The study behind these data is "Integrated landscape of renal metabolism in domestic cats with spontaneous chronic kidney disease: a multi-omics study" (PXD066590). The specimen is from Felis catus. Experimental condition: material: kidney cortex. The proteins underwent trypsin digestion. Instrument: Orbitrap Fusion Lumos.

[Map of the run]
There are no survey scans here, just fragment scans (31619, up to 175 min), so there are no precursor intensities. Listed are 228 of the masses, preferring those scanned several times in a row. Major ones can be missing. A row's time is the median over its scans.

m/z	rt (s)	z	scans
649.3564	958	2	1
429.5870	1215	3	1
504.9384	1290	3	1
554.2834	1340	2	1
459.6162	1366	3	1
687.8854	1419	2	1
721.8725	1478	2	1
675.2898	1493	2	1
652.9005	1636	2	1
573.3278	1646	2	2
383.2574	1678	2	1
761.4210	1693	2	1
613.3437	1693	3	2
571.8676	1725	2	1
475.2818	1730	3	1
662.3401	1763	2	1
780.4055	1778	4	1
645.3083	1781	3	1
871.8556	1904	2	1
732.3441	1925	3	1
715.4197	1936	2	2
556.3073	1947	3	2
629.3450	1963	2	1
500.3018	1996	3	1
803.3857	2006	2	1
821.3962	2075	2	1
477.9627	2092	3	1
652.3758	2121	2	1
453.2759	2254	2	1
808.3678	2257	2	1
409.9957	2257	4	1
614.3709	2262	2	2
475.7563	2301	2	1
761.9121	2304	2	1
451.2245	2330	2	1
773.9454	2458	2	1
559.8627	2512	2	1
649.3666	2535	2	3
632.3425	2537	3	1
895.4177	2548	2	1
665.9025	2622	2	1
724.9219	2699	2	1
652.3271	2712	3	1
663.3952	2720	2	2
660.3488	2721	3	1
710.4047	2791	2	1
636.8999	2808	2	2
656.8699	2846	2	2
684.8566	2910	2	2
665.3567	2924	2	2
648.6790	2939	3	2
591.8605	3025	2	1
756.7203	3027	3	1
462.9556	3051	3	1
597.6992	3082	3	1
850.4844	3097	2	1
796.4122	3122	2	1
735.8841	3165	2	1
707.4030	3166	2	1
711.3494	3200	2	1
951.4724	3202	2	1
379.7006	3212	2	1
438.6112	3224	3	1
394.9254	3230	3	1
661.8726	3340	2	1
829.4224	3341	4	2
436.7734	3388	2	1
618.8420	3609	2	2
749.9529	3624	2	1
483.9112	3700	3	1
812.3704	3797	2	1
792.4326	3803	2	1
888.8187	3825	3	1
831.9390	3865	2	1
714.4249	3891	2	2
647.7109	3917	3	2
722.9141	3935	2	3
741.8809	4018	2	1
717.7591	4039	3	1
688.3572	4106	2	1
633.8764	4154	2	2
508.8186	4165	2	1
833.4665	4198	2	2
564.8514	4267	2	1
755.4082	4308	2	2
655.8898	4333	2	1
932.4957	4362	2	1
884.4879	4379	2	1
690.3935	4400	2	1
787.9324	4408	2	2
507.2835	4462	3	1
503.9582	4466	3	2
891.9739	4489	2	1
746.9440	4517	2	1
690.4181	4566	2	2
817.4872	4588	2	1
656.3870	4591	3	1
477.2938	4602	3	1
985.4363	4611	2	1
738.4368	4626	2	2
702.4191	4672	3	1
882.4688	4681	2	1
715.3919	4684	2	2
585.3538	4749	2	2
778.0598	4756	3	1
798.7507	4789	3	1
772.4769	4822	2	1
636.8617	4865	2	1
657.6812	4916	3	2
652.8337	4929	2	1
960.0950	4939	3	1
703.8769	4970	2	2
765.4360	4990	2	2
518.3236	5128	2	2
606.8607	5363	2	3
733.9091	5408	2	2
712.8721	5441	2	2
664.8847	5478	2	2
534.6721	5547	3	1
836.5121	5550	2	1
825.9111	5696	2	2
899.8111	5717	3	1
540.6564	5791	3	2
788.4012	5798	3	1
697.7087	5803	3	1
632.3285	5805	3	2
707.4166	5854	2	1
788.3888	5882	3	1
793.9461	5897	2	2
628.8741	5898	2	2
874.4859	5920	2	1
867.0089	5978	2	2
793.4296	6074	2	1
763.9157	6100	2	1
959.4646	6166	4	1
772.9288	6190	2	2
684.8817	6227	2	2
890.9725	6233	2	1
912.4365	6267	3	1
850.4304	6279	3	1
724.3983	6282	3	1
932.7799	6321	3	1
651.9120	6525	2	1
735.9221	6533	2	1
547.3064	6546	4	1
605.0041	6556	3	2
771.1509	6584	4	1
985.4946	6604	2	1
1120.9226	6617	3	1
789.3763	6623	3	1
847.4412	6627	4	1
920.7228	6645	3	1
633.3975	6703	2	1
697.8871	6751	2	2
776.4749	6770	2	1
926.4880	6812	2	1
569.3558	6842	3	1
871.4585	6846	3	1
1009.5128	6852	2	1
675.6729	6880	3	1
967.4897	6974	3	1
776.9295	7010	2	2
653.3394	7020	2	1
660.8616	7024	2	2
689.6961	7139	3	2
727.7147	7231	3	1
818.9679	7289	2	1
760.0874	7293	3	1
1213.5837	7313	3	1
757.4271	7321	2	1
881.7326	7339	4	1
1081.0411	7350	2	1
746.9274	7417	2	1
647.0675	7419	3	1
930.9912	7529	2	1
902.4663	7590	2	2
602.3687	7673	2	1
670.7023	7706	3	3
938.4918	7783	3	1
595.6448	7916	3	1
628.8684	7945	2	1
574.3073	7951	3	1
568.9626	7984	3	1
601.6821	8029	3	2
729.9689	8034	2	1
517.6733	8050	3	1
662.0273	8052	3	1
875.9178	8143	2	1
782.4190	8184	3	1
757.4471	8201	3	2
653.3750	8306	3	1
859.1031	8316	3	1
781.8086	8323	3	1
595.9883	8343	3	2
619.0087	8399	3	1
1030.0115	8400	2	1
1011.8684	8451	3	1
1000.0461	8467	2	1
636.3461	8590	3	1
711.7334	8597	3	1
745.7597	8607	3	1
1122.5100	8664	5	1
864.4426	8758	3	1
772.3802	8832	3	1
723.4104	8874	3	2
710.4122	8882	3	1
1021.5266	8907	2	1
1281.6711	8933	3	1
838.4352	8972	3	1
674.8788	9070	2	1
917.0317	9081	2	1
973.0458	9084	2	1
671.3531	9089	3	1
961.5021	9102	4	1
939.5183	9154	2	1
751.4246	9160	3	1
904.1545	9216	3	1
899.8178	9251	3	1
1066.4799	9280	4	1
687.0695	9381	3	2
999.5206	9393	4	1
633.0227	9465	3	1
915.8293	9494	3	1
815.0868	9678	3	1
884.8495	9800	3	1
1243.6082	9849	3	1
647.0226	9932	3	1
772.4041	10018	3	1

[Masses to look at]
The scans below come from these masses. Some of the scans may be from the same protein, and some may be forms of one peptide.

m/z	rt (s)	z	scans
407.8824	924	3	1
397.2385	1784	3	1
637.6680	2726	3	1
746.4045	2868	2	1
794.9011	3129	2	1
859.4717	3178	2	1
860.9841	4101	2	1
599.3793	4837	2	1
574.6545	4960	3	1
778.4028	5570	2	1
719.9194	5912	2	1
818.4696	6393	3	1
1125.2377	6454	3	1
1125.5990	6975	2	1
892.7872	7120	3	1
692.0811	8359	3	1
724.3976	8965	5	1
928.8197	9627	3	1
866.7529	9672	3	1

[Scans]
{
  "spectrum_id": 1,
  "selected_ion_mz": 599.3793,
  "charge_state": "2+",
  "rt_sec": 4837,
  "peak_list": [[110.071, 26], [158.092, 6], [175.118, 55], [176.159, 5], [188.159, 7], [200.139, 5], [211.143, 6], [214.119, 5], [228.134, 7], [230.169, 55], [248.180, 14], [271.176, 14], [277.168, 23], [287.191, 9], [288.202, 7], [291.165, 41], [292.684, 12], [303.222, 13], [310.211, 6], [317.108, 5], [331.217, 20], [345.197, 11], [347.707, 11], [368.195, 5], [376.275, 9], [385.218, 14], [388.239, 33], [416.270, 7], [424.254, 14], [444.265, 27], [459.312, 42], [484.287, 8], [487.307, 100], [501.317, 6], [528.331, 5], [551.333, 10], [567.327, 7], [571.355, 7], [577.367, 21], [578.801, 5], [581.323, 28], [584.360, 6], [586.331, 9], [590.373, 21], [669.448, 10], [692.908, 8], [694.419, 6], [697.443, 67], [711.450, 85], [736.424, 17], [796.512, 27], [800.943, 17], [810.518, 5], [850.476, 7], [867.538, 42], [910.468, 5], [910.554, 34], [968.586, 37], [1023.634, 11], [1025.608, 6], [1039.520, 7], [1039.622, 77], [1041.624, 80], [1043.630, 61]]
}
Likeliest peptide: (+229.16)-TGVPIVNLR
How sure: almost certain
From: Thrombospondin-like N-terminal domain-containing protein (COL18A1, A0ABI7ZPG2)
Fragment ions:
* 487.307 = b3
* 711.450 = y6
* 697.443 = b5
* 230.169 = tag ion
* 175.118 = y1
* 867.538 = y8
* 459.312 = a3
* 910.554 = b7
* 388.239 = b2
* 796.512 = b6
* 590.373 = precursor-H2O++
* 331.217 = b1
* 271.176 = y2-NH3
* 385.218 = y3-NH3
* 424.254 = PIVN internal
* 303.222 = a1
* 1023.634 = b8
* 669.448 = a5
* 484.287 = y4-NH3
* 228.134 = NL internal
* 288.202 = y2
* 211.143 = PI internal
* 158.092 = y1-NH3
* 501.317 = y4
* 694.419 = y6-NH3
* 584.360 = b4
* 310.211 = VPI internal
* 810.518 = y7
* 214.119 = VN internal
* 200.139 = NL-CO internal

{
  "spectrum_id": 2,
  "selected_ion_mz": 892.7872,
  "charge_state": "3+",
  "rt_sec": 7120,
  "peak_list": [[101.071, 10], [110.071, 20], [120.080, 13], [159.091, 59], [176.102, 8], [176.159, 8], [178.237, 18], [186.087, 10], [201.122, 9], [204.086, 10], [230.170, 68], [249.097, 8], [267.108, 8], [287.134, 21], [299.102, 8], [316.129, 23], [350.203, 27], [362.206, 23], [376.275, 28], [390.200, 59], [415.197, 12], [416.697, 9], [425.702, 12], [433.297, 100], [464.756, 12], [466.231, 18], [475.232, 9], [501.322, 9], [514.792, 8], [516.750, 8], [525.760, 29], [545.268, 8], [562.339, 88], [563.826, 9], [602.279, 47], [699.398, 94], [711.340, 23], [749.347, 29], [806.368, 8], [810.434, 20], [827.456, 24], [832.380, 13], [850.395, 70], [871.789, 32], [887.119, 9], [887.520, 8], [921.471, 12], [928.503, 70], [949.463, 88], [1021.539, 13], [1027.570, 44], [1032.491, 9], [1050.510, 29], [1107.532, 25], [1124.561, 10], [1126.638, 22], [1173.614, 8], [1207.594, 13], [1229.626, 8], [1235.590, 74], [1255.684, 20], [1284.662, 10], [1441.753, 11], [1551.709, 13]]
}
Likeliest peptide: (+229.16)-C(+57.02)PDFTVTGQWEVVTQHEGK(+229.16)
How sure: almost certain
From: Dimethylaniline monooxygenase [N-oxide-forming] (FMO1, A0ABI7WAA9)
Fragment ions:
* 433.297 = y2
* 699.398 = y4
* 949.463 = b6
* 562.339 = y3
* 1235.590 = b9
* 850.395 = b5
* 928.503 = y6
* 230.170 = tag ion
* 390.200 = b1
* 159.091 = W immonium
* 602.279 = b3
* 1027.570 = y7
* 749.347 = b4
* 1050.510 = b7
* 376.275 = y1
* 350.203 = y4++
* 1107.532 = b8
* 827.456 = y5
* 316.129 = WE internal
* 362.206 = a1
* 1126.638 = y8
* 287.134 = TGQ internal
* 810.434 = y5-NH3
* 110.071 = H immonium
* 1255.684 = y9
* 120.080 = F immonium
* 1207.594 = a9
* 832.380 = b5-H2O
* 921.471 = a6
* 464.756 = y6++
* 415.197 = WEV internal
* 1441.753 = y10
* 101.071 = Q immonium
* 186.087 = GQ internal
* 563.826 = y8++
* 201.122 = TV internal
* 887.119 = precursor-NH3+++
* 1032.491 = b7-H2O
* 249.097 = HE-H2O internal
* 267.108 = HE internal

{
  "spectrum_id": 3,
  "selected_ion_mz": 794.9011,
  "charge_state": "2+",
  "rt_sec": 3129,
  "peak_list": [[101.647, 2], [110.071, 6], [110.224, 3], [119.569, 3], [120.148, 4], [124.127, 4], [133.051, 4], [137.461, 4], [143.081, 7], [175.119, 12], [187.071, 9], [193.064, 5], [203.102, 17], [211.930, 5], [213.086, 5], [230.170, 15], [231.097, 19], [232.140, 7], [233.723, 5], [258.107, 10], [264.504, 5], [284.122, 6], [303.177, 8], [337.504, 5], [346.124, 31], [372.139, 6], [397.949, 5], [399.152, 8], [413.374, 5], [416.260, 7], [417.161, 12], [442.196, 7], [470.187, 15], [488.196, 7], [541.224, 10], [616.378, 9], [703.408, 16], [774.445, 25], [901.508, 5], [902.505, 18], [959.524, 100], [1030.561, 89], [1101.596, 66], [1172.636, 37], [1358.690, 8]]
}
Likeliest peptide: TEDAAAAGQASSLLAGR
How sure: almost certain
From: Thrombospondin-like N-terminal domain-containing protein (COL18A1, A0ABI7ZPG2)
Fragment ions:
* 959.524 = y10
* 1030.561 = y11
* 1101.596 = y12
* 1172.636 = y13
* 346.124 = b3
* 774.445 = y8
* 231.097 = b2
* 902.505 = y9
* 203.102 = a2
* 703.408 = y7
* 470.187 = b5-H2O
* 417.161 = b4
* 175.119 = y1
* 541.224 = b6-H2O
* 258.107 = DAA internal
* 616.378 = y6
* 187.071 = DA internal
* 303.177 = y3
* 1358.690 = y15
* 399.152 = b4-H2O
* 143.081 = AA internal
* 488.196 = b5
* 416.260 = y4
* 232.140 = y2
* 213.086 = b2-H2O

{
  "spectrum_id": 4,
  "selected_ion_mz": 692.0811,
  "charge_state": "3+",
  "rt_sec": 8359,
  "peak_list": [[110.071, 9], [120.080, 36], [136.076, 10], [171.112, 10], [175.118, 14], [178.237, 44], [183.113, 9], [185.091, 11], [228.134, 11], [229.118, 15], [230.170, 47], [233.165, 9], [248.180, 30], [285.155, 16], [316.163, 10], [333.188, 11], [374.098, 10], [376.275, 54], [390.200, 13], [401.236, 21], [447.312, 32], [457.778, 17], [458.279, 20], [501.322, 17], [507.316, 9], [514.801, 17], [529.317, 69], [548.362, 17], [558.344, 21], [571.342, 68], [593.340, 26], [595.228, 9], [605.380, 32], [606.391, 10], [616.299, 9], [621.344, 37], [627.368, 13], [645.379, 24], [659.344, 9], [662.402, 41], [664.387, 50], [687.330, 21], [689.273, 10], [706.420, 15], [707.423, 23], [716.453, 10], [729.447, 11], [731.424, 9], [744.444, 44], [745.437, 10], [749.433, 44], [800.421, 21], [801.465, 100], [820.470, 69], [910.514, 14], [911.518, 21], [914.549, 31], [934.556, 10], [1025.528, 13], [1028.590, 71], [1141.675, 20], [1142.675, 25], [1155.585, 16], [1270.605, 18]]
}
Likeliest peptide: (+229.16)-NLTSVGLNLIASGGTAK(+229.16)
How sure: almost certain
From: Bifunctional purine biosynthesis protein ATIC (ATIC, A0ABI7ZRX7)
Fragment ions:
* 801.465 = b6
* 1028.590 = b8
* 820.470 = y7
* 376.275 = y1
* 230.170 = tag ion
* 744.444 = b5
* 749.433 = y6
* 662.402 = y5
* 605.380 = y4
* 447.312 = y2
* 914.549 = b7
* 1142.675 = y10-H2O
* 645.379 = b4
* 558.344 = b3
* 401.236 = LTSV internal
* 458.279 = y8-H2O++
* 1141.675 = b9
* 548.362 = y3
* 285.155 = GLN internal
* 706.420 = y13-H2O++
* 627.368 = b4-H2O
* 228.134 = LN internal
* 171.112 = GL internal
* 716.453 = a5
* 731.424 = y6-H2O

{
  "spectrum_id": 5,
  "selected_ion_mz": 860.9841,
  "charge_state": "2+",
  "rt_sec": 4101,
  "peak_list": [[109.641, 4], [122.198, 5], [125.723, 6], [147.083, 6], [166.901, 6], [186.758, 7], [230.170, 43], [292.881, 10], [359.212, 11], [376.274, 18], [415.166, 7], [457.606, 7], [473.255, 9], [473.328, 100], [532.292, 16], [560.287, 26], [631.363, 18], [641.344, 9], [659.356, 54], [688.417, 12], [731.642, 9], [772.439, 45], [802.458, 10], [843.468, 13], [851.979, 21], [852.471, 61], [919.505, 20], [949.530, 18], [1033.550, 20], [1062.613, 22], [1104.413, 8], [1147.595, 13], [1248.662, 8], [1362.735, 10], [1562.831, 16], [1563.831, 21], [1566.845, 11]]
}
Likeliest peptide: (+229.16)-ENSVIFNNTPK(+229.16)
How sure: almost certain
From: Dimethylaniline monooxygenase [N-oxide-forming] (FMO1, A0ABI7WAA9)
Fragment ions:
* 473.328 = y2
* 852.471 = precursor-NH3++
* 659.356 = b4
* 772.439 = b5
* 230.170 = tag ion
* 560.287 = b3
* 1062.613 = y7
* 851.979 = precursor-H2O++
* 1033.550 = b7
* 919.505 = b6
* 949.530 = y6
* 631.363 = a4
* 376.274 = y1
* 532.292 = a3
* 1147.595 = b8
* 688.417 = y4
* 359.212 = b1
* 802.458 = y5
* 641.344 = b4-H2O
* 473.255 = b2

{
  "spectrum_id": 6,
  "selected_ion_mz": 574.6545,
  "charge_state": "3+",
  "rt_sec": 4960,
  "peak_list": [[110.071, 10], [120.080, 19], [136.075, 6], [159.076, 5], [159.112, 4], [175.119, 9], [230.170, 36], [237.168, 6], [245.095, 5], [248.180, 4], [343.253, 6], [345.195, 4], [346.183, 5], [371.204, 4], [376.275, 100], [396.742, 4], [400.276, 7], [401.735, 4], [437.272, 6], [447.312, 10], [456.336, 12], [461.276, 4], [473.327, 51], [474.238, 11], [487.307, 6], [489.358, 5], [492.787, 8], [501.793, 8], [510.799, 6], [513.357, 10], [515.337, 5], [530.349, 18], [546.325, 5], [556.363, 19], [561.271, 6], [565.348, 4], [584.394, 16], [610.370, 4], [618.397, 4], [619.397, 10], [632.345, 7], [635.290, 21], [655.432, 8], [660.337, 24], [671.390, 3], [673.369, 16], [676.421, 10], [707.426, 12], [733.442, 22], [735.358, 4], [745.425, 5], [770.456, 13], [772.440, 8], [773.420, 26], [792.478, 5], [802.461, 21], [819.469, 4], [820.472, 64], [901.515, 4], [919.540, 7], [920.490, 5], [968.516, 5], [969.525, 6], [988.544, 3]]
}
Compared with scan 5, this peptide measures about 0.99 Da heavier. The peaks in common include scan 5's y1, y2 and y5. Shifted by that mass: scan 5's b2 to 474.238, b3 to 561.271, b4 to 660.337, b5 to 773.420, b6 to 920.490.
Likeliest peptide: (+229.16)-EN(+0.98)SVIFNNTPK(+229.16)
How sure: almost certain
From: Dimethylaniline monooxygenase [N-oxide-forming] (FMO1, A0ABI7WAA9)
Fragment ions:
* 376.275 = y1
* 473.327 = y2
* 230.170 = tag ion
* 773.420 = b5
* 660.337 = b4
* 802.461 = y5
* 556.363 = y3-H2O
* 120.080 = F immonium
* 673.369 = y10-H2O++
* 474.238 = b2
* 632.345 = a4
* 561.271 = b3
* 237.168 = y2++
* 745.425 = a5
* 920.490 = b6
* 401.735 = y5++
* 671.390 = y4-NH3

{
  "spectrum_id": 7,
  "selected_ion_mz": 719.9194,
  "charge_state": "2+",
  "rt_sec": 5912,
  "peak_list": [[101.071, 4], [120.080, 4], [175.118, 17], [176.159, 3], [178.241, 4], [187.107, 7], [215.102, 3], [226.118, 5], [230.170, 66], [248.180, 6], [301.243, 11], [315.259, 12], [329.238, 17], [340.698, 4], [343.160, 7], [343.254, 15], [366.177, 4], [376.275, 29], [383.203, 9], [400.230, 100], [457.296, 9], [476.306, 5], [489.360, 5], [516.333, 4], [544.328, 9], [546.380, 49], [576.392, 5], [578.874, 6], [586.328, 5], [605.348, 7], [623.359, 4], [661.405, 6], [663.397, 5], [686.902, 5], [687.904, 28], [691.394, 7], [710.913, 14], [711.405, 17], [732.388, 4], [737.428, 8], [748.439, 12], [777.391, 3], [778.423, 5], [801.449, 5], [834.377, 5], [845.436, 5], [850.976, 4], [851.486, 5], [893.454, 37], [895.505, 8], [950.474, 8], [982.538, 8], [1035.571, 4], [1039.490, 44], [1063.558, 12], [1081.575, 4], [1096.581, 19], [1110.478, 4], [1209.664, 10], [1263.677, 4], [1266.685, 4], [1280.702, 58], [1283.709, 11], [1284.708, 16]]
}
Likeliest peptide: (+229.16)-LNSFSDGLK(+229.16)
How sure: almost certain
From: Hemoglobin subunit beta-A/B (HBB, P07412) (or a close relative)
Fragment ions:
* 230.170 = tag ion
* 546.380 = y3
* 893.454 = b6
* 376.275 = y1
* 1096.581 = y8
* 711.405 = precursor-NH3++
* 343.254 = b1
* 710.913 = precursor-H2O++
* 748.439 = y5
* 315.259 = a1
* 1063.558 = b8
* 457.296 = b2
* 544.328 = b3
* 982.538 = y7
* 950.474 = b7
* 895.505 = y6
* 691.394 = b4
* 661.405 = y4
* 663.397 = a4
* 778.423 = b5
* 489.360 = y2
* 516.333 = a3
* 1035.571 = a8
* 120.080 = F immonium

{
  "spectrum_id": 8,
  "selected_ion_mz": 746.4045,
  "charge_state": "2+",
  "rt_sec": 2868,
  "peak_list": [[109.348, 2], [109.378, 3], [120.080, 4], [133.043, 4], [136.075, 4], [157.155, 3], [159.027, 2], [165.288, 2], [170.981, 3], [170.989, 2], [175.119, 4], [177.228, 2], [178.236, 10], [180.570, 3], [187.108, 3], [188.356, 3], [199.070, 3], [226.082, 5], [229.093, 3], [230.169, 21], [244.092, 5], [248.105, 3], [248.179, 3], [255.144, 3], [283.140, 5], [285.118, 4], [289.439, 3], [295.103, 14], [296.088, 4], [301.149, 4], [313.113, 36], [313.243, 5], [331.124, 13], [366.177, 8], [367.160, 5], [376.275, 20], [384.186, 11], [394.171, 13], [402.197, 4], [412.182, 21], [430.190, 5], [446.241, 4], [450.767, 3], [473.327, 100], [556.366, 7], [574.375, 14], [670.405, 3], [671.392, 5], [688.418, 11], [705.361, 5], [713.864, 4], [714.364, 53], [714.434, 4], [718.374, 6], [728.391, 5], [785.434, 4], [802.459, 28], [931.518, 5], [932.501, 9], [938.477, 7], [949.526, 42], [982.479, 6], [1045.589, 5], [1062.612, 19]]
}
Against scan 5, this peptide measures about 229.16 Da lighter. The peaks in common include that scan's y1, y2, y4, y5, y6 and y7. Shifted by that mass: scan 5's b2 to 244.092, b3 to 331.124, b4 to 430.190.
Likeliest peptide: ENSVIFNNTPK(+229.16)
How sure: almost certain
From: Dimethylaniline monooxygenase [N-oxide-forming] (FMO1, A0ABI7WAA9)
Fragment ions:
* 473.327 = y2
* 949.526 = y6
* 313.113 = b3-H2O
* 802.459 = y5
* 230.169 = tag ion
* 412.182 = b4-H2O
* 376.275 = y1
* 1062.612 = y7
* 574.375 = y3
* 331.124 = b3
* 688.418 = y4
* 932.501 = y6-NH3
* 556.366 = y3-H2O
* 1045.589 = y7-NH3
* 244.092 = b2
* 931.518 = y6-H2O
* 226.082 = b2-H2O
* 671.392 = y4-NH3
* 430.190 = b4
* 283.140 = NSV-H2O internal
* 785.434 = y5-NH3
* 120.080 = F immonium
* 301.149 = NSV internal
* 402.197 = a4
* 187.108 = SV internal
* 670.405 = y4-H2O
* 229.093 = NN internal

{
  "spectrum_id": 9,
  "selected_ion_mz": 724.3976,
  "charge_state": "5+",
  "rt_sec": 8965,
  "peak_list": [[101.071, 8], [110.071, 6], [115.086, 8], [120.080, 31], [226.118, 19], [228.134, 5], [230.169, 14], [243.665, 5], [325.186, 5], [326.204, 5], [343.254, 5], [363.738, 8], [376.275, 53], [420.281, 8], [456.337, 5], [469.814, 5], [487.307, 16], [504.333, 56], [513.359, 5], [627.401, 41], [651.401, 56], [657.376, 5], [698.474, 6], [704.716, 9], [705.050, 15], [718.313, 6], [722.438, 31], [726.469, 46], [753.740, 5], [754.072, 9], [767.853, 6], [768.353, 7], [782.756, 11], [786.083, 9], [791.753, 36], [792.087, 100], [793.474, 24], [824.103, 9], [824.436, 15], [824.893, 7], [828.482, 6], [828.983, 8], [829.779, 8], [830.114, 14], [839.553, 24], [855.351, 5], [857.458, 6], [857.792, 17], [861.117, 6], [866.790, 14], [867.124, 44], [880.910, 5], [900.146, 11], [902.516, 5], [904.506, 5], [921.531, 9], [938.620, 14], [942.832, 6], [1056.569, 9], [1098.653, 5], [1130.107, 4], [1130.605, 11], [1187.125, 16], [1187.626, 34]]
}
Likeliest peptide: (+229.16)-LLGNVLVC(+57.02)VLAHHFGHDFNPQVQAAFQK(+229.16)
How sure: almost certain
From: Hemoglobin subunit beta-A/B (HBB, P07412) (or a close relative)
Fragment ions:
* 792.087 = b19+++ 13C
* 651.401 = y3
* 504.333 = y2
* 376.275 = y1
* 726.469 = b5
* 627.401 = b4
* 791.753 = b19+++
* 1187.626 = b19++ 13C
* 120.080 = F immonium
* 722.438 = y4
* 793.474 = y5
* 839.553 = b6
* 226.118 = PQ internal
* 1187.125 = b19++
* 487.307 = y2-NH3
* 705.050 = b17+++ 13C
* 824.436 = b20+++ 13C
* 866.790 = b21+++
* 230.169 = tag ion
* 938.620 = b7
* 1130.605 = b18++ 13C
* 754.072 = b18+++ 13C
* 1056.569 = b17++
* 704.716 = b17+++
* 921.531 = y6
* 824.103 = b20+++
* 101.071 = Q immonium
* 828.983 = b13++ 13C
* 110.071 = H immonium
* 828.482 = b13++
* 698.474 = a5
* 513.359 = b3
* 326.204 = y3++
* 904.506 = y6-NH3
* 343.254 = b1
* 325.186 = PQV internal
* 228.134 = QV internal
* 753.740 = b18+++
* 456.337 = b2
* 1098.653 = b8
* 1130.107 = b18++

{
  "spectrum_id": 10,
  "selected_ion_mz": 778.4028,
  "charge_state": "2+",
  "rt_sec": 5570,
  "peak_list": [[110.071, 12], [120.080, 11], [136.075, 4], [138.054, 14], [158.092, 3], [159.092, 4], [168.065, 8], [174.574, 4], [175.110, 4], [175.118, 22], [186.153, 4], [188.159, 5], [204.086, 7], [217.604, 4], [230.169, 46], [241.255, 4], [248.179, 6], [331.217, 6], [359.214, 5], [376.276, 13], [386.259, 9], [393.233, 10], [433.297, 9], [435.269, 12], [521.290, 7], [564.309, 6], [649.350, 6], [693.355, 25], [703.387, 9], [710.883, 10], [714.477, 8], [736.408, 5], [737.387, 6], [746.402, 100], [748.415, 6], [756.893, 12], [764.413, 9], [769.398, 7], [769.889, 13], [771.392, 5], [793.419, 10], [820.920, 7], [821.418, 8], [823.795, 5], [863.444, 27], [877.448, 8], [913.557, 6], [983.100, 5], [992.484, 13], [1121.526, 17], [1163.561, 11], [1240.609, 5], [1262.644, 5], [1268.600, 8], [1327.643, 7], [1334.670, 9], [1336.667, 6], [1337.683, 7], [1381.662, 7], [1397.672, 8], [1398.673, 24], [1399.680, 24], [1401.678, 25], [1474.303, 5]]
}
Likeliest peptide: (+229.16)-YQQVDEEFLR
How sure: almost certain
From: Platelet-derived growth factor receptor beta (PDGFRB, A0ABI7YSN9)
Fragment ions:
* 230.169 = tag ion
* 863.444 = b5
* 693.355 = y5
* 175.118 = y1
* 1121.526 = b7
* 769.889 = precursor-NH3++
* 992.484 = b6
* 435.269 = y3
* 120.080 = F immonium
* 1163.561 = y9
* 393.233 = b1
* 1268.600 = b8
* 521.290 = b2
* 1381.662 = b9
* 769.398 = precursor-H2O++
* 564.309 = y4
* 748.415 = b4
* 649.350 = b3
* 136.075 = Y immonium
* 158.092 = y1-NH3

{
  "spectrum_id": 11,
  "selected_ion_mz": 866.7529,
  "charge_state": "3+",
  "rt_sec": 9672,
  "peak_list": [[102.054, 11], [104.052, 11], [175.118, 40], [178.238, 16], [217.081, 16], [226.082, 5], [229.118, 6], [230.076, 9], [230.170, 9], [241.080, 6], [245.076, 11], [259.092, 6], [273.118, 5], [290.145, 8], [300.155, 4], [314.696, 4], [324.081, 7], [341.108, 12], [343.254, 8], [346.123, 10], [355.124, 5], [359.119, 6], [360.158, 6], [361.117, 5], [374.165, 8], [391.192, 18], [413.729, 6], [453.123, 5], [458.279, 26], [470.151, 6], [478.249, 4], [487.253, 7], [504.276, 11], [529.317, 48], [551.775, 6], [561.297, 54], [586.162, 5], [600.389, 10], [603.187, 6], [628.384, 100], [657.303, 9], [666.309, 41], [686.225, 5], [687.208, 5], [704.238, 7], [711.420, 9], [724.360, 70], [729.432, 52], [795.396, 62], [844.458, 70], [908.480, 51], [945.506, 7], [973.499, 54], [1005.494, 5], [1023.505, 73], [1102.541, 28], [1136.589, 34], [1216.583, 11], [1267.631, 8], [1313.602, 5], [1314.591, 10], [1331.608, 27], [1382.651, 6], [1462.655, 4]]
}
Likeliest peptide: (+229.16)-LDAVTDEENDMLDLAYGLTDR
How sure: almost certain
From: Adrenal ferredoxin (FDX1, A0ABI7XKX0)
Fragment ions:
* 628.384 = b4
* 1023.505 = y9
* 844.458 = b6
* 724.360 = y6
* 795.396 = y7
* 973.499 = b7
* 561.297 = y5
* 729.432 = b5
* 908.480 = y8
* 529.317 = b3
* 175.118 = y1
* 1136.589 = y10
* 1102.541 = b8
* 1331.608 = b10
* 458.279 = b2
* 391.192 = y3
* 217.081 = TD internal
* 341.108 = END-H2O internal
* 245.076 = DE internal
* 104.052 = M immonium
* 1216.583 = b9
* 102.054 = E immonium
* 504.276 = y4
* 600.389 = a4
* 1314.591 = b10-NH3
* 346.123 = TDE internal
* 711.420 = b5-H2O
* 230.076 = ND internal
* 230.170 = tag ion
* 290.145 = y2
* 374.165 = y3-NH3
* 1267.631 = y11
* 343.254 = b1
* 487.253 = y4-NH3
* 945.506 = a7
* 229.118 = LD internal
* 1382.651 = y12
* 259.092 = EE internal
* 359.119 = END internal
* 241.080 = EE-H2O internal
* 360.158 = DML internal
* 273.118 = y2-NH3
* 361.117 = NDM internal
* 1005.494 = y9-H2O
* 1313.602 = b10-H2O
* 300.155 = DLA internal
* 1462.655 = b11

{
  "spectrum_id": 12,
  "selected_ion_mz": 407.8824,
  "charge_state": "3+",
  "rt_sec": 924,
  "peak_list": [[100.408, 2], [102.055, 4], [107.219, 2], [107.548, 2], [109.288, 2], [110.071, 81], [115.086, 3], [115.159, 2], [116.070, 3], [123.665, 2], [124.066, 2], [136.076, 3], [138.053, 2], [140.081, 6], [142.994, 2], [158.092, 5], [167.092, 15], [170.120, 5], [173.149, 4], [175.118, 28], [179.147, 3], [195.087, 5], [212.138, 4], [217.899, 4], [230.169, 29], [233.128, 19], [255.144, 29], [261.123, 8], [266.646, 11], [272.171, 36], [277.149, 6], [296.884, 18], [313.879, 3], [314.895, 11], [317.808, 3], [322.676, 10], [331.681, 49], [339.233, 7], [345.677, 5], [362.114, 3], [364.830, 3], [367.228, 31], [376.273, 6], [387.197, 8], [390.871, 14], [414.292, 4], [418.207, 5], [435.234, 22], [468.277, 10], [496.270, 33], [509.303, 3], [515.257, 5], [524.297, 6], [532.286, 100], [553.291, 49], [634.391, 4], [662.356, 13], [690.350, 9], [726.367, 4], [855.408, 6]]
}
Likeliest peptide: (+229.16)-HEGHPYPR
How sure: almost certain
From: Thrombospondin-like N-terminal domain-containing protein (COL18A1, A0ABI7ZPG2)
Fragment ions:
* 532.286 = y4
* 110.071 = H immonium
* 553.291 = b3
* 272.171 = y2
* 496.270 = b2
* 367.228 = b1
* 255.144 = y2-NH3
* 230.169 = tag ion
* 175.118 = y1
* 435.234 = y3
* 233.128 = PY-CO internal
* 167.092 = GH-CO internal
* 662.356 = a4
* 266.646 = y4++
* 468.277 = a2
* 690.350 = b4
* 261.123 = PY internal
* 339.233 = a1
* 855.408 = y7
* 277.149 = b3++
* 515.257 = y4-NH3
* 345.677 = b4++
* 195.087 = GH internal
* 418.207 = y3-NH3
* 158.092 = y1-NH3
* 726.367 = y6
* 102.055 = E immonium
* 136.076 = Y immonium

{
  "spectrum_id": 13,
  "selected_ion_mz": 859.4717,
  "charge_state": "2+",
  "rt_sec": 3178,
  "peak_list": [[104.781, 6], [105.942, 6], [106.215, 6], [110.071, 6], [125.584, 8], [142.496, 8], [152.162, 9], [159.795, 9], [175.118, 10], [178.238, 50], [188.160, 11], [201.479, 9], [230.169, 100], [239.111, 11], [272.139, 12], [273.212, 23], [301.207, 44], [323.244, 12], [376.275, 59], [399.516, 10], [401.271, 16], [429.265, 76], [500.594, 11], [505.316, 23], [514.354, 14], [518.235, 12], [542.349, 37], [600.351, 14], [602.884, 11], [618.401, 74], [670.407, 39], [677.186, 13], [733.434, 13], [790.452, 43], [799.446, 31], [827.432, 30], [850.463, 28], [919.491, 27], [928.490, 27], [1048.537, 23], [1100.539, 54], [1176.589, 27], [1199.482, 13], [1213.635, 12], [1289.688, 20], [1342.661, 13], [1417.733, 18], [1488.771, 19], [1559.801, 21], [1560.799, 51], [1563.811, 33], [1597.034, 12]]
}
Likeliest peptide: (+229.16)-AQLQEEGDLEK(+229.16)
How sure: almost certain
From: Cytochrome P450 family 4 subfamily A member 11 (CYP4A11, A0ABI7ZPL5)
Fragment ions:
* 230.169 = tag ion
* 429.265 = b2
* 618.401 = y3
* 376.275 = y1
* 1100.539 = b8
* 301.207 = b1
* 790.452 = y5
* 670.407 = b4
* 542.349 = b3
* 799.446 = b5
* 850.463 = precursor-H2O++
* 928.490 = b6
* 919.491 = y6
* 1176.589 = y8
* 1048.537 = y7
* 505.316 = y2
* 273.212 = a1
* 1417.733 = y10
* 401.271 = a2
* 514.354 = a3
* 1342.661 = b10
* 733.434 = y4

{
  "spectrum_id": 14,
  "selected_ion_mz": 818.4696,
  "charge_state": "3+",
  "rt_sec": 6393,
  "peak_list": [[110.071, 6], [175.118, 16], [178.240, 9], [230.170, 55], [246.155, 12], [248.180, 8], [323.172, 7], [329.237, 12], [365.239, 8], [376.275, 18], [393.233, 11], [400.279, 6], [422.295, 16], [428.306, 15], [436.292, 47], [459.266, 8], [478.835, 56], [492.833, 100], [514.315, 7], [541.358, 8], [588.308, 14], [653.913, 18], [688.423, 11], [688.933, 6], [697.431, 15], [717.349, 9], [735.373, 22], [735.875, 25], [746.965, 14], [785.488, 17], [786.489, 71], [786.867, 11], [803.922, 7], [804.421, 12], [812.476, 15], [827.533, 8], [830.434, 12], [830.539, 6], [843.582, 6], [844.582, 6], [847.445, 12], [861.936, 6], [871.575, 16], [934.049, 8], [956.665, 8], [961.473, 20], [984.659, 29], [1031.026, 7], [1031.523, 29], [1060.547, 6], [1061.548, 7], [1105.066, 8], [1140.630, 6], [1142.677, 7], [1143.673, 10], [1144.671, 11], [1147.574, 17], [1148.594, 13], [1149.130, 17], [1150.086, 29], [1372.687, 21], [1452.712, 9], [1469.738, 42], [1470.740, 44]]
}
Likeliest peptide: (+229.16)-GINK(+229.16)LPPQSVMIEEVNAR
How sure: almost certain
From: Dimethylaniline monooxygenase [N-oxide-forming] (FMO1, A0ABI7WAA9)
Fragment ions:
* 492.833 = b5++
* 230.170 = tag ion
* 436.292 = b4++
* 1470.740 = y13 13C
* 1469.738 = y13
* 984.659 = b5
* 735.875 = y13++ 13C
* 735.373 = y13++
* 1372.687 = y12
* 961.473 = y8
* 653.913 = b8++
* 1147.574 = y10
* 175.118 = y1
* 871.575 = b4
* 697.431 = b9++
* 812.476 = b11++
* 746.965 = b10++
* 588.308 = y5
* 830.434 = y7
* 246.155 = y2
* 688.423 = b9-H2O++
* 717.349 = y6
* 1452.712 = y13-NH3
* 956.665 = a5
* 459.266 = y4
* 541.358 = b6++
* 1061.548 = y9 13C
* 514.315 = b3
* 323.172 = PPQ internal
* 844.582 = a4 13C
* 400.279 = b2
* 1060.547 = y9
* 843.582 = a4

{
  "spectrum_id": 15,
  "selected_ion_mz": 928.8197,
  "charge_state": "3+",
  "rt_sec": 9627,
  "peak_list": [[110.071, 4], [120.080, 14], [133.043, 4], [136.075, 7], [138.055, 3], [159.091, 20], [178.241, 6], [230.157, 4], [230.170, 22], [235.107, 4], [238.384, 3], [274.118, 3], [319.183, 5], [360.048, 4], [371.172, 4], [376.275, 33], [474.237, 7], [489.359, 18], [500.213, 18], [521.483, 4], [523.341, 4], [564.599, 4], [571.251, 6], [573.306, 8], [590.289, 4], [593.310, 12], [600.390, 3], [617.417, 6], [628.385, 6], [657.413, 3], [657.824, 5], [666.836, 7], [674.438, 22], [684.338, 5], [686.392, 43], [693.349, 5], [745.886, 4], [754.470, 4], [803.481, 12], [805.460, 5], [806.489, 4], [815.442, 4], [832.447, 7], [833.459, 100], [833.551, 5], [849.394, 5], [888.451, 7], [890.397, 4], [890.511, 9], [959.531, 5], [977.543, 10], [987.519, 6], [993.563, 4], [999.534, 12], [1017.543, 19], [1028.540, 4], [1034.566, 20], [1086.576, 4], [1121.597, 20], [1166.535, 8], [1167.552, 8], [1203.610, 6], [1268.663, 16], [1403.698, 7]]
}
Likeliest peptide: (+229.16)-DEVLFPSWEALFSGSSEGQLK(+229.16)
How sure: almost certain
From: Thrombospondin-like N-terminal domain-containing protein (COL18A1, A0ABI7ZPG2)
Fragment ions:
* 833.459 = b5
* 686.392 = b4
* 376.275 = y1
* 230.170 = tag ion
* 674.438 = y4
* 159.091 = W immonium
* 1121.597 = y9
* 1034.566 = y8
* 1017.543 = b7
* 489.359 = y2
* 500.213 = PSWE internal
* 1268.663 = y10
* 120.080 = F immonium
* 999.534 = b7-H2O
* 803.481 = y5
* 977.543 = y7
* 890.511 = y6
* 573.306 = b3
* 1403.698 = b10
* 474.237 = b2
* 571.251 = PSWEA internal
* 617.417 = y3
* 684.338 = PSWEAL internal
* 805.460 = a5
* 959.531 = y7-H2O
* 371.172 = PSW internal
* 235.107 = FS internal
* 815.442 = b5-H2O
* 274.118 = SW internal
* 657.413 = y4-NH3
* 600.390 = y3-NH3

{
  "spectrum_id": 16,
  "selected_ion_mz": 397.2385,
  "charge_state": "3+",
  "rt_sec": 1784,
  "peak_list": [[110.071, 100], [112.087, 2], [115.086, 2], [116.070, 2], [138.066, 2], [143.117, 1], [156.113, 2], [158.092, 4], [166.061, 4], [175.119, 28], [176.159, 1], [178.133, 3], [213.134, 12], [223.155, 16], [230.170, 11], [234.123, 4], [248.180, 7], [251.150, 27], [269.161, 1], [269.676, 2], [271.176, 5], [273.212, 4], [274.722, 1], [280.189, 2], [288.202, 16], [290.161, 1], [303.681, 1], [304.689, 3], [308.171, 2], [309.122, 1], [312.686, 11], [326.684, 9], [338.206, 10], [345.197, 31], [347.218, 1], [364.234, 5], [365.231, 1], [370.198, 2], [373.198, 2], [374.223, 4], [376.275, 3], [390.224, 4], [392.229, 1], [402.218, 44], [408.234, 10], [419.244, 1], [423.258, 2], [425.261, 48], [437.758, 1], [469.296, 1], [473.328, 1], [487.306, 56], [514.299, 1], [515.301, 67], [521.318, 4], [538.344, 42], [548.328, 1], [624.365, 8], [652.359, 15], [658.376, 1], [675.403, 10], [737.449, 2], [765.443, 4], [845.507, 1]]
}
Likeliest peptide: (+229.16)-N(+0.98)GIHLHLR
How sure: almost certain
From: Cytochrome P450 family 4 subfamily A member 11 (CYP4A11, A0ABI7ZPL5)
Fragment ions:
* 110.071 = H immonium
* 515.301 = b3
* 487.306 = a3
* 425.261 = y3
* 402.218 = b2
* 538.344 = y4
* 345.197 = b1
* 175.119 = y1
* 251.150 = IH internal
* 223.155 = IH-CO internal
* 288.202 = y2
* 652.359 = b4
* 213.134 = y3++
* 230.170 = tag ion
* 338.206 = y5++
* 675.403 = y5
* 408.234 = y3-NH3
* 326.684 = b4++
* 624.365 = a4
* 271.176 = y2-NH3
* 364.234 = IHL internal
* 521.318 = y4-NH3
* 374.223 = a2
* 765.443 = b5
* 158.092 = y1-NH3
* 737.449 = a5
* 269.676 = y4++
* 423.258 = y7++
* 308.171 = GIH internal
* 112.087 = R-NH3 immonium
* 658.376 = y5-NH3
* 845.507 = y7

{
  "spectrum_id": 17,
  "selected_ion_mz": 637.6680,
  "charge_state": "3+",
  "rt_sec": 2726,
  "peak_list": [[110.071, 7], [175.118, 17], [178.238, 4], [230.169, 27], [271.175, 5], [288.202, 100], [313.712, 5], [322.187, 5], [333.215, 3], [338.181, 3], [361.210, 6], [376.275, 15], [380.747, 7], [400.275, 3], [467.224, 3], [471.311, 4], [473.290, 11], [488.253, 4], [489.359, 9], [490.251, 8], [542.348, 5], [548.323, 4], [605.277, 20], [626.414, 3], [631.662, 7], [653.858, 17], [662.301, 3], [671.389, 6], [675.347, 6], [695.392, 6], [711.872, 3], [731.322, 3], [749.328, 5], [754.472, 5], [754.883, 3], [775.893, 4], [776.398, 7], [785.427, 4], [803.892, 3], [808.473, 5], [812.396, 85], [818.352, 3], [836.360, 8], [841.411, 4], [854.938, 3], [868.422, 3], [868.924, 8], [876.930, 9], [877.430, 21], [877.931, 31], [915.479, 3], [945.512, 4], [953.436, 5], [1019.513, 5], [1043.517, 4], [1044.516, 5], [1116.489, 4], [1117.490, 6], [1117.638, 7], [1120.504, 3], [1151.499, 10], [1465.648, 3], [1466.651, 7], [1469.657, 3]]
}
Likeliest peptide: (+229.16)-MEDGSSLSDK(+229.16)DLR
How sure: almost certain
From: a variant or close relative of Cytochrome P450 family 4 subfamily A member 11 (CYP4A11, A0ABI7ZPL5)
Fragment ions:
* 288.202 = y2
* 812.396 = b11++
* 230.169 = tag ion
* 605.277 = b3
* 175.118 = y1
* 653.858 = y10++
* 473.290 = DK(+229.16) internal
* 1151.499 = b9
* 490.251 = b2
* 836.360 = b6
* 776.398 = y12++ 13C
* 631.662 = precursor-H2O+++
* 380.747 = y4++
* 361.210 = b1
* 675.347 = SDK(+229.16)D internal
* 749.328 = b5
* 271.175 = y2-NH3
* 775.893 = y12++
* 945.512 = y6-NH3
* 818.352 = b6-H2O
* 662.301 = b4
* 731.322 = b5-H2O
* 754.883 = b10++
* 333.215 = a1

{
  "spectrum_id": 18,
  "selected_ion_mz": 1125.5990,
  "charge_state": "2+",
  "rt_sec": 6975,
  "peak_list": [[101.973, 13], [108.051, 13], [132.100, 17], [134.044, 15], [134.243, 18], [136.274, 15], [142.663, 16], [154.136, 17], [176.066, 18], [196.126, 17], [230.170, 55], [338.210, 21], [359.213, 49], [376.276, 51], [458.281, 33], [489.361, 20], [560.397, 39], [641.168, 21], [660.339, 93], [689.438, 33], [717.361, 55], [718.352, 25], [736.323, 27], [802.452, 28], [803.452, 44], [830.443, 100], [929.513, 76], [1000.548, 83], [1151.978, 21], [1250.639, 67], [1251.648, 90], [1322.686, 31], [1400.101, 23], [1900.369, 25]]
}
Likeliest peptide: (+229.16)-EVSDGIVAPGYEDEALK(+229.16)
How sure: almost certain
From: Bifunctional purine biosynthesis protein ATIC (ATIC, A0ABI7ZRX7)
Fragment ions:
* 830.443 = b6
* 660.339 = b4
* 1251.648 = y9 13C
* 1000.548 = b8
* 929.513 = b7
* 1250.639 = y9
* 717.361 = b5
* 230.170 = tag ion
* 376.276 = y1
* 359.213 = b1
* 560.397 = y3
* 689.438 = y4
* 458.281 = b2
* 802.452 = a6
* 489.361 = y2

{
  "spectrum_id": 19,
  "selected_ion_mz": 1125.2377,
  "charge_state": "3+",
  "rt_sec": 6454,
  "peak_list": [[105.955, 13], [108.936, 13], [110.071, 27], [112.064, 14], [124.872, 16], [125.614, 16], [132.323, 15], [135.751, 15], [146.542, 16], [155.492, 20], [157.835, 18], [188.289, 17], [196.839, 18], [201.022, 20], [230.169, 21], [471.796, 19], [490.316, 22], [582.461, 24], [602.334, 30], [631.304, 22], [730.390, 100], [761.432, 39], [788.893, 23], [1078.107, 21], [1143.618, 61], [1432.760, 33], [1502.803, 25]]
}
Likeliest peptide: (+229.16)-DASVQPEEISYVNAHATSTPLGDAAENK(+229.16) at M+1
How sure: about even
From: 3-oxoacyl-[acyl-carrier-protein] synthase, mitochondrial (OXSM, A0ABI7X152), if the peptide is right
Fragment ions:
* 730.390 = b5
* 1143.618 = y9
* 761.432 = y5
* 602.334 = b4
* 110.071 = H immonium
* 490.316 = y2
* 230.169 = tag ion

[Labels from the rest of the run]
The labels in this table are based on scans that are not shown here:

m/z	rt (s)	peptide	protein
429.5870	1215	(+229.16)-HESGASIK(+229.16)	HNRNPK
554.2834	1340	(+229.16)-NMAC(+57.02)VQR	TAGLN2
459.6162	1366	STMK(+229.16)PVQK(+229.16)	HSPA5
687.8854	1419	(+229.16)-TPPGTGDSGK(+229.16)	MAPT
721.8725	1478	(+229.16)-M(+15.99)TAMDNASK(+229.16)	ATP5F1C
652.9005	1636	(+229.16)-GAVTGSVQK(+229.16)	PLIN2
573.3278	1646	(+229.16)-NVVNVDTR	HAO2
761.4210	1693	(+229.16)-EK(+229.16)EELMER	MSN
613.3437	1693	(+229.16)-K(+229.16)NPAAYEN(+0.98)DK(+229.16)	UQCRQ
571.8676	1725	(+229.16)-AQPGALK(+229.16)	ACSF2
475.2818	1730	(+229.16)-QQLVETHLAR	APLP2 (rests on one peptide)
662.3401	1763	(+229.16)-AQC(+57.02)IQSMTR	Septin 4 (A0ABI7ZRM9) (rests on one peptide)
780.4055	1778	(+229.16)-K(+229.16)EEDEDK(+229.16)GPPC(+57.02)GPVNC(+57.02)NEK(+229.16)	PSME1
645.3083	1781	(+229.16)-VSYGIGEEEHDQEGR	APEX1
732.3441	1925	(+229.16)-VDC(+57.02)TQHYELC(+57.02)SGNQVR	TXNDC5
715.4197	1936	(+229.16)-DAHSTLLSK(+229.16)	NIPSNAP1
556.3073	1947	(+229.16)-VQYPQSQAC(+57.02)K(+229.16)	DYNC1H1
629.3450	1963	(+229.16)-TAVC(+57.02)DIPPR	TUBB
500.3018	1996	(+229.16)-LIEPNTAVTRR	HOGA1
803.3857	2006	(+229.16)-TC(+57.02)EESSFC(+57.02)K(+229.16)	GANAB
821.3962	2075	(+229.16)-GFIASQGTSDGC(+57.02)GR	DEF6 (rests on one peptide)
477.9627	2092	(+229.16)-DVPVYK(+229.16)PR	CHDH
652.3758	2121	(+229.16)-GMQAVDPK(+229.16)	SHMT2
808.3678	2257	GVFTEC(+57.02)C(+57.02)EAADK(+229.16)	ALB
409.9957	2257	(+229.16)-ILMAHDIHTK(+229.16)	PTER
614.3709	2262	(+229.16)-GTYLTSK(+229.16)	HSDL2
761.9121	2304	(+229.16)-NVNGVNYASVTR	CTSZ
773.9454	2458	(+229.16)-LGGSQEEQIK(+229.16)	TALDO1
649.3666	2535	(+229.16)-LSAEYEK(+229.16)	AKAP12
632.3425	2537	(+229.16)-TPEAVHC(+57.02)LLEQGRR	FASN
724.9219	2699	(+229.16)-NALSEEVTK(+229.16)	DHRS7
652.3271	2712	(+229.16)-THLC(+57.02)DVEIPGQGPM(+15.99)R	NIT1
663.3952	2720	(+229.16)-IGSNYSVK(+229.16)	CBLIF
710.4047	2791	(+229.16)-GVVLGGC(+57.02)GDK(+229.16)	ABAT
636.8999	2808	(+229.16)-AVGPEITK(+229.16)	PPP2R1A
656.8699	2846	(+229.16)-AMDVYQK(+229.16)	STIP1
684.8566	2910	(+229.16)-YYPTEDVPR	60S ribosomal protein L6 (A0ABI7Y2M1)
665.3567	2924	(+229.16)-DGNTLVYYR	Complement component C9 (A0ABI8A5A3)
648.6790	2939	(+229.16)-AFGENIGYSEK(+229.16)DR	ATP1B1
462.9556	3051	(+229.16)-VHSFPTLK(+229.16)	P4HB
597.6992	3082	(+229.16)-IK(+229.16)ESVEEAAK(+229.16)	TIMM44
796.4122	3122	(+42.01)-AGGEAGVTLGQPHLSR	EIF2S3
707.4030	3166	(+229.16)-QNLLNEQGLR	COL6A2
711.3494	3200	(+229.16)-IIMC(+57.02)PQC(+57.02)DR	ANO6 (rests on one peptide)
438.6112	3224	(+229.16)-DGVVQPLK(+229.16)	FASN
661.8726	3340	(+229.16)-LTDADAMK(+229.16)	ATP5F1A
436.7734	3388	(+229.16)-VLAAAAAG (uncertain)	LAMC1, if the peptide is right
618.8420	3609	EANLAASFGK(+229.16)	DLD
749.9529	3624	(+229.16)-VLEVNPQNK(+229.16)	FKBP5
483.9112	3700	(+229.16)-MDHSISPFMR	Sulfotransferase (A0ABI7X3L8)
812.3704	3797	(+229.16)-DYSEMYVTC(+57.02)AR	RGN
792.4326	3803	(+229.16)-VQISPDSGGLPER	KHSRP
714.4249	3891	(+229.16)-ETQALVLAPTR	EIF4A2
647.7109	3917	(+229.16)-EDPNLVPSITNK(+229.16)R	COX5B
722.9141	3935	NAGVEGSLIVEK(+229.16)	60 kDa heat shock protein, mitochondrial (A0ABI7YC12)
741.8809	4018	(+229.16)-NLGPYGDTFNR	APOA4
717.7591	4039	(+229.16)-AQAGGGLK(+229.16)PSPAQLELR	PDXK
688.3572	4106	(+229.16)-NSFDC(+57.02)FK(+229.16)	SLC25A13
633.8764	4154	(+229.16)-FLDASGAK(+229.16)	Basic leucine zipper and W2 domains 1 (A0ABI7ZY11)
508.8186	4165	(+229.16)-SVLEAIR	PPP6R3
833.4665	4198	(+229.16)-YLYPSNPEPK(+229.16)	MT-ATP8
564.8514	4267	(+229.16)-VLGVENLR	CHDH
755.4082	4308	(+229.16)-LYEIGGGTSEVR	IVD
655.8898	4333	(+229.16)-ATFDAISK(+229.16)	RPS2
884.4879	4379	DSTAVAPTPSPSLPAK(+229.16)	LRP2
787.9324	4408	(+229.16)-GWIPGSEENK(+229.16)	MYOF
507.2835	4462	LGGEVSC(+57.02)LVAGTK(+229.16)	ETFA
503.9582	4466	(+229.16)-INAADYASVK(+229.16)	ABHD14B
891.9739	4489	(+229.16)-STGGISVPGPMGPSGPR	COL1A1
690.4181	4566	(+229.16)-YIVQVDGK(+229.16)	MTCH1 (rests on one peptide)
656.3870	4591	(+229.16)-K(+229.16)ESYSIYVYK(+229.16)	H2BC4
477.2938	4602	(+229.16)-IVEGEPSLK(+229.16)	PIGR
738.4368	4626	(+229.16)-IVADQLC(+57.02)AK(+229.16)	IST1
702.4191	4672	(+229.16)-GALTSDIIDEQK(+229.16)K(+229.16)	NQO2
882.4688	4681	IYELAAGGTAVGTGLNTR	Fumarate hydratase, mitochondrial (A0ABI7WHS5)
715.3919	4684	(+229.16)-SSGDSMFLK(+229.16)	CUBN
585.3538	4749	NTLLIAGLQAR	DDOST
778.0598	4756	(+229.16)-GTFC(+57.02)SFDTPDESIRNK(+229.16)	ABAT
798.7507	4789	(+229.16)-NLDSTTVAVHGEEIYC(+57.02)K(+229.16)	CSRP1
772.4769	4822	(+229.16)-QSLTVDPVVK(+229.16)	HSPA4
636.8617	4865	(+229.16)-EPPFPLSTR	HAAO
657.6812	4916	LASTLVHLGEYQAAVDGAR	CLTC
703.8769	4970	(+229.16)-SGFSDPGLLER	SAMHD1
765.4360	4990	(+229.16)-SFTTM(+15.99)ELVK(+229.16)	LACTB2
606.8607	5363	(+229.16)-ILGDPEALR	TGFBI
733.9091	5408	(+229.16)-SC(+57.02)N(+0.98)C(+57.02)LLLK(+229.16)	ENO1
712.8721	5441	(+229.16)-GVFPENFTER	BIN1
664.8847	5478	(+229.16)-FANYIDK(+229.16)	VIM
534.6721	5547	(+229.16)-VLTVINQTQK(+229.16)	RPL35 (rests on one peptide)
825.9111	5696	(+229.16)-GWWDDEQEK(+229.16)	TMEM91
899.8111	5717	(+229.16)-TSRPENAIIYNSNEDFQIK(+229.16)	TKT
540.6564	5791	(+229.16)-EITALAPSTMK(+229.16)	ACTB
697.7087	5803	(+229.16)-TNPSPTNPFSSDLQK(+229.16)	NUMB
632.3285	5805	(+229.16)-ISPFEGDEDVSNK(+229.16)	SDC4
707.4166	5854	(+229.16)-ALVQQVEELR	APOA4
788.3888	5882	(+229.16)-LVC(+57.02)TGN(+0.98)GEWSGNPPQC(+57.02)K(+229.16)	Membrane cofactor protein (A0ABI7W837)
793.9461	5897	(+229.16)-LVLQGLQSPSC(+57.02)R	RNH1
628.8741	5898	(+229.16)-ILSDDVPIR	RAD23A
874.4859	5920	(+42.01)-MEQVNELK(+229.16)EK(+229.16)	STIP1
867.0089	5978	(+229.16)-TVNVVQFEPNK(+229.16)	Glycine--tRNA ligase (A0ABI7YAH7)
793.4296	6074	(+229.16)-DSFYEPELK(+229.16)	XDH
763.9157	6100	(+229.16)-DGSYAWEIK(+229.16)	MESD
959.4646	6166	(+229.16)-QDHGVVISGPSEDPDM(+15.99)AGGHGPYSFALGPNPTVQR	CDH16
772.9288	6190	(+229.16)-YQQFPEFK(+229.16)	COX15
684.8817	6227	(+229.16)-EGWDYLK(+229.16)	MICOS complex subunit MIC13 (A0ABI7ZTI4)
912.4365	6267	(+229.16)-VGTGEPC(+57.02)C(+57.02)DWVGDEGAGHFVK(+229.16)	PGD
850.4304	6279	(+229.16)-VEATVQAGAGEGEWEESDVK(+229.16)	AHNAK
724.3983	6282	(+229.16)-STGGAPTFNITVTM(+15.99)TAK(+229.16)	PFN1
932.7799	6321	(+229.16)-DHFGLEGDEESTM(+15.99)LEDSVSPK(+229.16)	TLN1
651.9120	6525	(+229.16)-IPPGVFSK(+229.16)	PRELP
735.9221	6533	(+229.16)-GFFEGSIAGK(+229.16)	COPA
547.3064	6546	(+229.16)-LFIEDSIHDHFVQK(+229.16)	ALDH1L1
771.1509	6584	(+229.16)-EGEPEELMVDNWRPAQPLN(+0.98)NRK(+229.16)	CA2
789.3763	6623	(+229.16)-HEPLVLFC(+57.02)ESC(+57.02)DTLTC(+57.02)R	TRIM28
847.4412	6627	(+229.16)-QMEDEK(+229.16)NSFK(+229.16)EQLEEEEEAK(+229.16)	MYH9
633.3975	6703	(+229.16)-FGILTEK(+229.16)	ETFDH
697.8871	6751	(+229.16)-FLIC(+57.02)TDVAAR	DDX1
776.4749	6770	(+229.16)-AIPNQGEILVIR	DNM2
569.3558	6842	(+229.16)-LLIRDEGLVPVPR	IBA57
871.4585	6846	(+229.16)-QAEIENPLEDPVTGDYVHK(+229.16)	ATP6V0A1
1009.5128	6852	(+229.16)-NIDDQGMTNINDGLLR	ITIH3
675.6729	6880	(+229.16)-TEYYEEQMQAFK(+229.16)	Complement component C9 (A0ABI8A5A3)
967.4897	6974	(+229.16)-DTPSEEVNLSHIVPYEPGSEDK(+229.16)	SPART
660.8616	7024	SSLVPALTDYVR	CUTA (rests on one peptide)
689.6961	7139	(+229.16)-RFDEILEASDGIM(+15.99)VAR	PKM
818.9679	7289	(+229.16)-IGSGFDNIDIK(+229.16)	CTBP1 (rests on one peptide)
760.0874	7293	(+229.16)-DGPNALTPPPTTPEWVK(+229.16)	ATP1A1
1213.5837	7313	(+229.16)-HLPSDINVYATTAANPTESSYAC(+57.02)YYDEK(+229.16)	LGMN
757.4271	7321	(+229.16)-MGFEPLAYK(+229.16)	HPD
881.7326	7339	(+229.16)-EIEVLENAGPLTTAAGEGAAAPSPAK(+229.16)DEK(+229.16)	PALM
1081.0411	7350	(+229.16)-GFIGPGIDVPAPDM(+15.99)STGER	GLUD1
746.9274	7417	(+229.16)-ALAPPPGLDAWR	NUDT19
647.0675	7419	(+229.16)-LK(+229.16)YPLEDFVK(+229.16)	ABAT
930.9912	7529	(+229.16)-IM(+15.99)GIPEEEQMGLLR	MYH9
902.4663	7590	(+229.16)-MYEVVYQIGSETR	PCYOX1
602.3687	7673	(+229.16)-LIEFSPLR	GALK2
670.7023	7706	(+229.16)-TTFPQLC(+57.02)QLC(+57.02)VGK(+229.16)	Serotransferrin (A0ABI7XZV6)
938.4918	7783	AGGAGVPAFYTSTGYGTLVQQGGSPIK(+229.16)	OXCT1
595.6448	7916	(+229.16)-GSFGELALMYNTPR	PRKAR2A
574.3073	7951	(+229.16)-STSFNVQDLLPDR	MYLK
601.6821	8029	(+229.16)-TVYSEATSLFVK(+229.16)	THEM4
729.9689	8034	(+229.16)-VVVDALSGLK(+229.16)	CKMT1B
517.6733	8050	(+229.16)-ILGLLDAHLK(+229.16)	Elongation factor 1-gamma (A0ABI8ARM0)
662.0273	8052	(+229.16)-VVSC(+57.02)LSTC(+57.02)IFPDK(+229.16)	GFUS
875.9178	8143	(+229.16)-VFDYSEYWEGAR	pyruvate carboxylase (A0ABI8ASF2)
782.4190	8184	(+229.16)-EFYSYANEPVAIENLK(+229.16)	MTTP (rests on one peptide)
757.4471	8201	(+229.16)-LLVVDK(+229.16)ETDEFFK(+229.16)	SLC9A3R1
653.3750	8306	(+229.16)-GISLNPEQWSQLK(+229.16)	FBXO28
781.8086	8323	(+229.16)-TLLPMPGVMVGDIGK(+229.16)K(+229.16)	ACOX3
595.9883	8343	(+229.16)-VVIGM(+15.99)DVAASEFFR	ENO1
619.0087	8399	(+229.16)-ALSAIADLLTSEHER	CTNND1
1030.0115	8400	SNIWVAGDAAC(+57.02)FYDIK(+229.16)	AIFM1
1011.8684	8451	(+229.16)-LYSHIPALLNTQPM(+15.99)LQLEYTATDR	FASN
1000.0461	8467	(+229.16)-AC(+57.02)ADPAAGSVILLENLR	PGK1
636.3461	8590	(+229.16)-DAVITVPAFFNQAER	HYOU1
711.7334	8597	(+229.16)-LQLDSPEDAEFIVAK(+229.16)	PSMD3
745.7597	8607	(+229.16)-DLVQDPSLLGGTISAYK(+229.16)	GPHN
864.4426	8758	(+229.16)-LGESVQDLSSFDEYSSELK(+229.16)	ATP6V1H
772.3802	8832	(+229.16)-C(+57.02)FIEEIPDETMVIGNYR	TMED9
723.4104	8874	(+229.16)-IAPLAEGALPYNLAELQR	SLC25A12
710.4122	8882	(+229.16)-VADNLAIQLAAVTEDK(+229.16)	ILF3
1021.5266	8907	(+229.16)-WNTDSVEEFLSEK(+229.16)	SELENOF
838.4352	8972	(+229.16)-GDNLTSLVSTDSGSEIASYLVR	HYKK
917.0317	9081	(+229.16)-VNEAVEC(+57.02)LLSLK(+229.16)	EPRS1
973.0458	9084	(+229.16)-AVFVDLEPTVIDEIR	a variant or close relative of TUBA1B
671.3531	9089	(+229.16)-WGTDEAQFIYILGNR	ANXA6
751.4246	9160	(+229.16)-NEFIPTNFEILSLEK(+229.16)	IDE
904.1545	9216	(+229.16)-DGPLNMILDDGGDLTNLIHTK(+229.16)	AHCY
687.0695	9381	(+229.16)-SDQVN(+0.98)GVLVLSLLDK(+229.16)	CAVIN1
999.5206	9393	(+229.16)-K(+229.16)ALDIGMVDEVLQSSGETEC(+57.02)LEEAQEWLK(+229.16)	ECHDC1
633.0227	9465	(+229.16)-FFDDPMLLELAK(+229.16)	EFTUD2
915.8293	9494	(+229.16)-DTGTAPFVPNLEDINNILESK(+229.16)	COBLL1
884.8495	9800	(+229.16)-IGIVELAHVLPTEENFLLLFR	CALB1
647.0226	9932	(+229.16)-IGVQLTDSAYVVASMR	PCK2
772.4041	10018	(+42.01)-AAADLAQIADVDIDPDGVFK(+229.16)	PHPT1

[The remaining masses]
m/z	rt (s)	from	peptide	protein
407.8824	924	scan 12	(+229.16)-HEGHPYPR	COL18A1
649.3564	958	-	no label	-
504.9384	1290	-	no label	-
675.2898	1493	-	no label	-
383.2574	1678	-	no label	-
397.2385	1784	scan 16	(+229.16)-N(+0.98)GIHLHLR	CYP4A11
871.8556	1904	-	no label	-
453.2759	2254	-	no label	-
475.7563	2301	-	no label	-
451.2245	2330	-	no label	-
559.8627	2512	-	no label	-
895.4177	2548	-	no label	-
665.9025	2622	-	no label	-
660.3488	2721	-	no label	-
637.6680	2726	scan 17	(+229.16)-MEDGSSLSDK(+229.16)DLR	a variant or close relative of CYP4A11
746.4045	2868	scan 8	ENSVIFNNTPK(+229.16)	FMO1
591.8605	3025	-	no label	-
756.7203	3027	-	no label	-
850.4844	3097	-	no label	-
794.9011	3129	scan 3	TEDAAAAGQASSLLAGR	COL18A1
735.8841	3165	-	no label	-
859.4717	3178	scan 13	(+229.16)-AQLQEEGDLEK(+229.16)	CYP4A11
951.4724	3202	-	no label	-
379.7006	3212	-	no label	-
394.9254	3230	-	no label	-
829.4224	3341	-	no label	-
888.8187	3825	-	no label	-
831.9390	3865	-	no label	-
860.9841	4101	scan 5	(+229.16)-ENSVIFNNTPK(+229.16)	FMO1
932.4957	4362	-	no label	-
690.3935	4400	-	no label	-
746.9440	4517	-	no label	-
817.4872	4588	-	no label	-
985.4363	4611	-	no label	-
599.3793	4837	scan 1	(+229.16)-TGVPIVNLR	COL18A1
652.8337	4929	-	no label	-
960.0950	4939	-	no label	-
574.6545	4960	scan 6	(+229.16)-EN(+0.98)SVIFNNTPK(+229.16)	FMO1
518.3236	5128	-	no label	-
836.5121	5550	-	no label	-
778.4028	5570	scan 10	(+229.16)-YQQVDEEFLR	PDGFRB
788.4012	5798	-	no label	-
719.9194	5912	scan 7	(+229.16)-LNSFSDGLK(+229.16)	HBB (or a close relative)
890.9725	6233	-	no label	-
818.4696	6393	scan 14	(+229.16)-GINK(+229.16)LPPQSVMIEEVNAR	FMO1
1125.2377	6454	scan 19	(+229.16)-DASVQPEEISYVNAHATSTPLGDAAENK(+229.16) at M+1 (uncertain)	OXSM, if the peptide is right
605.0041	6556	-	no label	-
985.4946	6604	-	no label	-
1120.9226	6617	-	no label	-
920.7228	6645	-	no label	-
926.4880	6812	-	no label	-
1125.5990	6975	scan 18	(+229.16)-EVSDGIVAPGYEDEALK(+229.16)	ATIC
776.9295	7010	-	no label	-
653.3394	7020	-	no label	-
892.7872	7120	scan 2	(+229.16)-C(+57.02)PDFTVTGQWEVVTQHEGK(+229.16)	FMO1
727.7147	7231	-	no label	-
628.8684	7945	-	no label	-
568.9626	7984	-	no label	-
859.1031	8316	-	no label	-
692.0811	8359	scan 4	(+229.16)-NLTSVGLNLIASGGTAK(+229.16)	ATIC
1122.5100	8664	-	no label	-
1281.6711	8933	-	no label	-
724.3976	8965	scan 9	(+229.16)-LLGNVLVC(+57.02)VLAHHFGHDFNPQVQAAFQK(+229.16)	HBB (or a close relative)
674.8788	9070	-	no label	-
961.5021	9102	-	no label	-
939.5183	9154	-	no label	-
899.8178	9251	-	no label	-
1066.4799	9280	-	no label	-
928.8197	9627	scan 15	(+229.16)-DEVLFPSWEALFSGSSEGQLK(+229.16)	COL18A1
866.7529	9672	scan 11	(+229.16)-LDAVTDEENDMLDLAYGLTDR	FDX1
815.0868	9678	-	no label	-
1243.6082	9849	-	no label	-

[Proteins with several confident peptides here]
- Scans 1, 3, 12 and 15: 4 peptides of Thrombospondin-like N-terminal domain-containing protein (COL18A1, A0ABI7ZPG2). These scans cover residues 1247-1254, 1374-1403 and 1448-1464 of its 1492 residues.
- Scans 2, 5, 6, 8 and 14: 3 peptides of Dimethylaniline monooxygenase [N-oxide-forming] (FMO1, A0ABI7WAA9). These scans cover residues 116-134, 308-318 and 395-412 of its 532 residues.
- Scans 4 and 18: 2 peptides of Bifunctional purine biosynthesis protein ATIC (ATIC, A0ABI7ZRX7). These scans cover residues 23-39 and 336-352 of its 592 residues.
- Scans 7 and 9: 2 peptides of Hemoglobin subunit beta-A/B (HBB, P07412). These scans cover residues 68-76 and 105-132 of its 146 residues.
- Scans 13, 16 and 17: 3 peptides of Cytochrome P450 family 4 subfamily A member 11 (CYP4A11, A0ABI7ZPL5) or of its close relatives.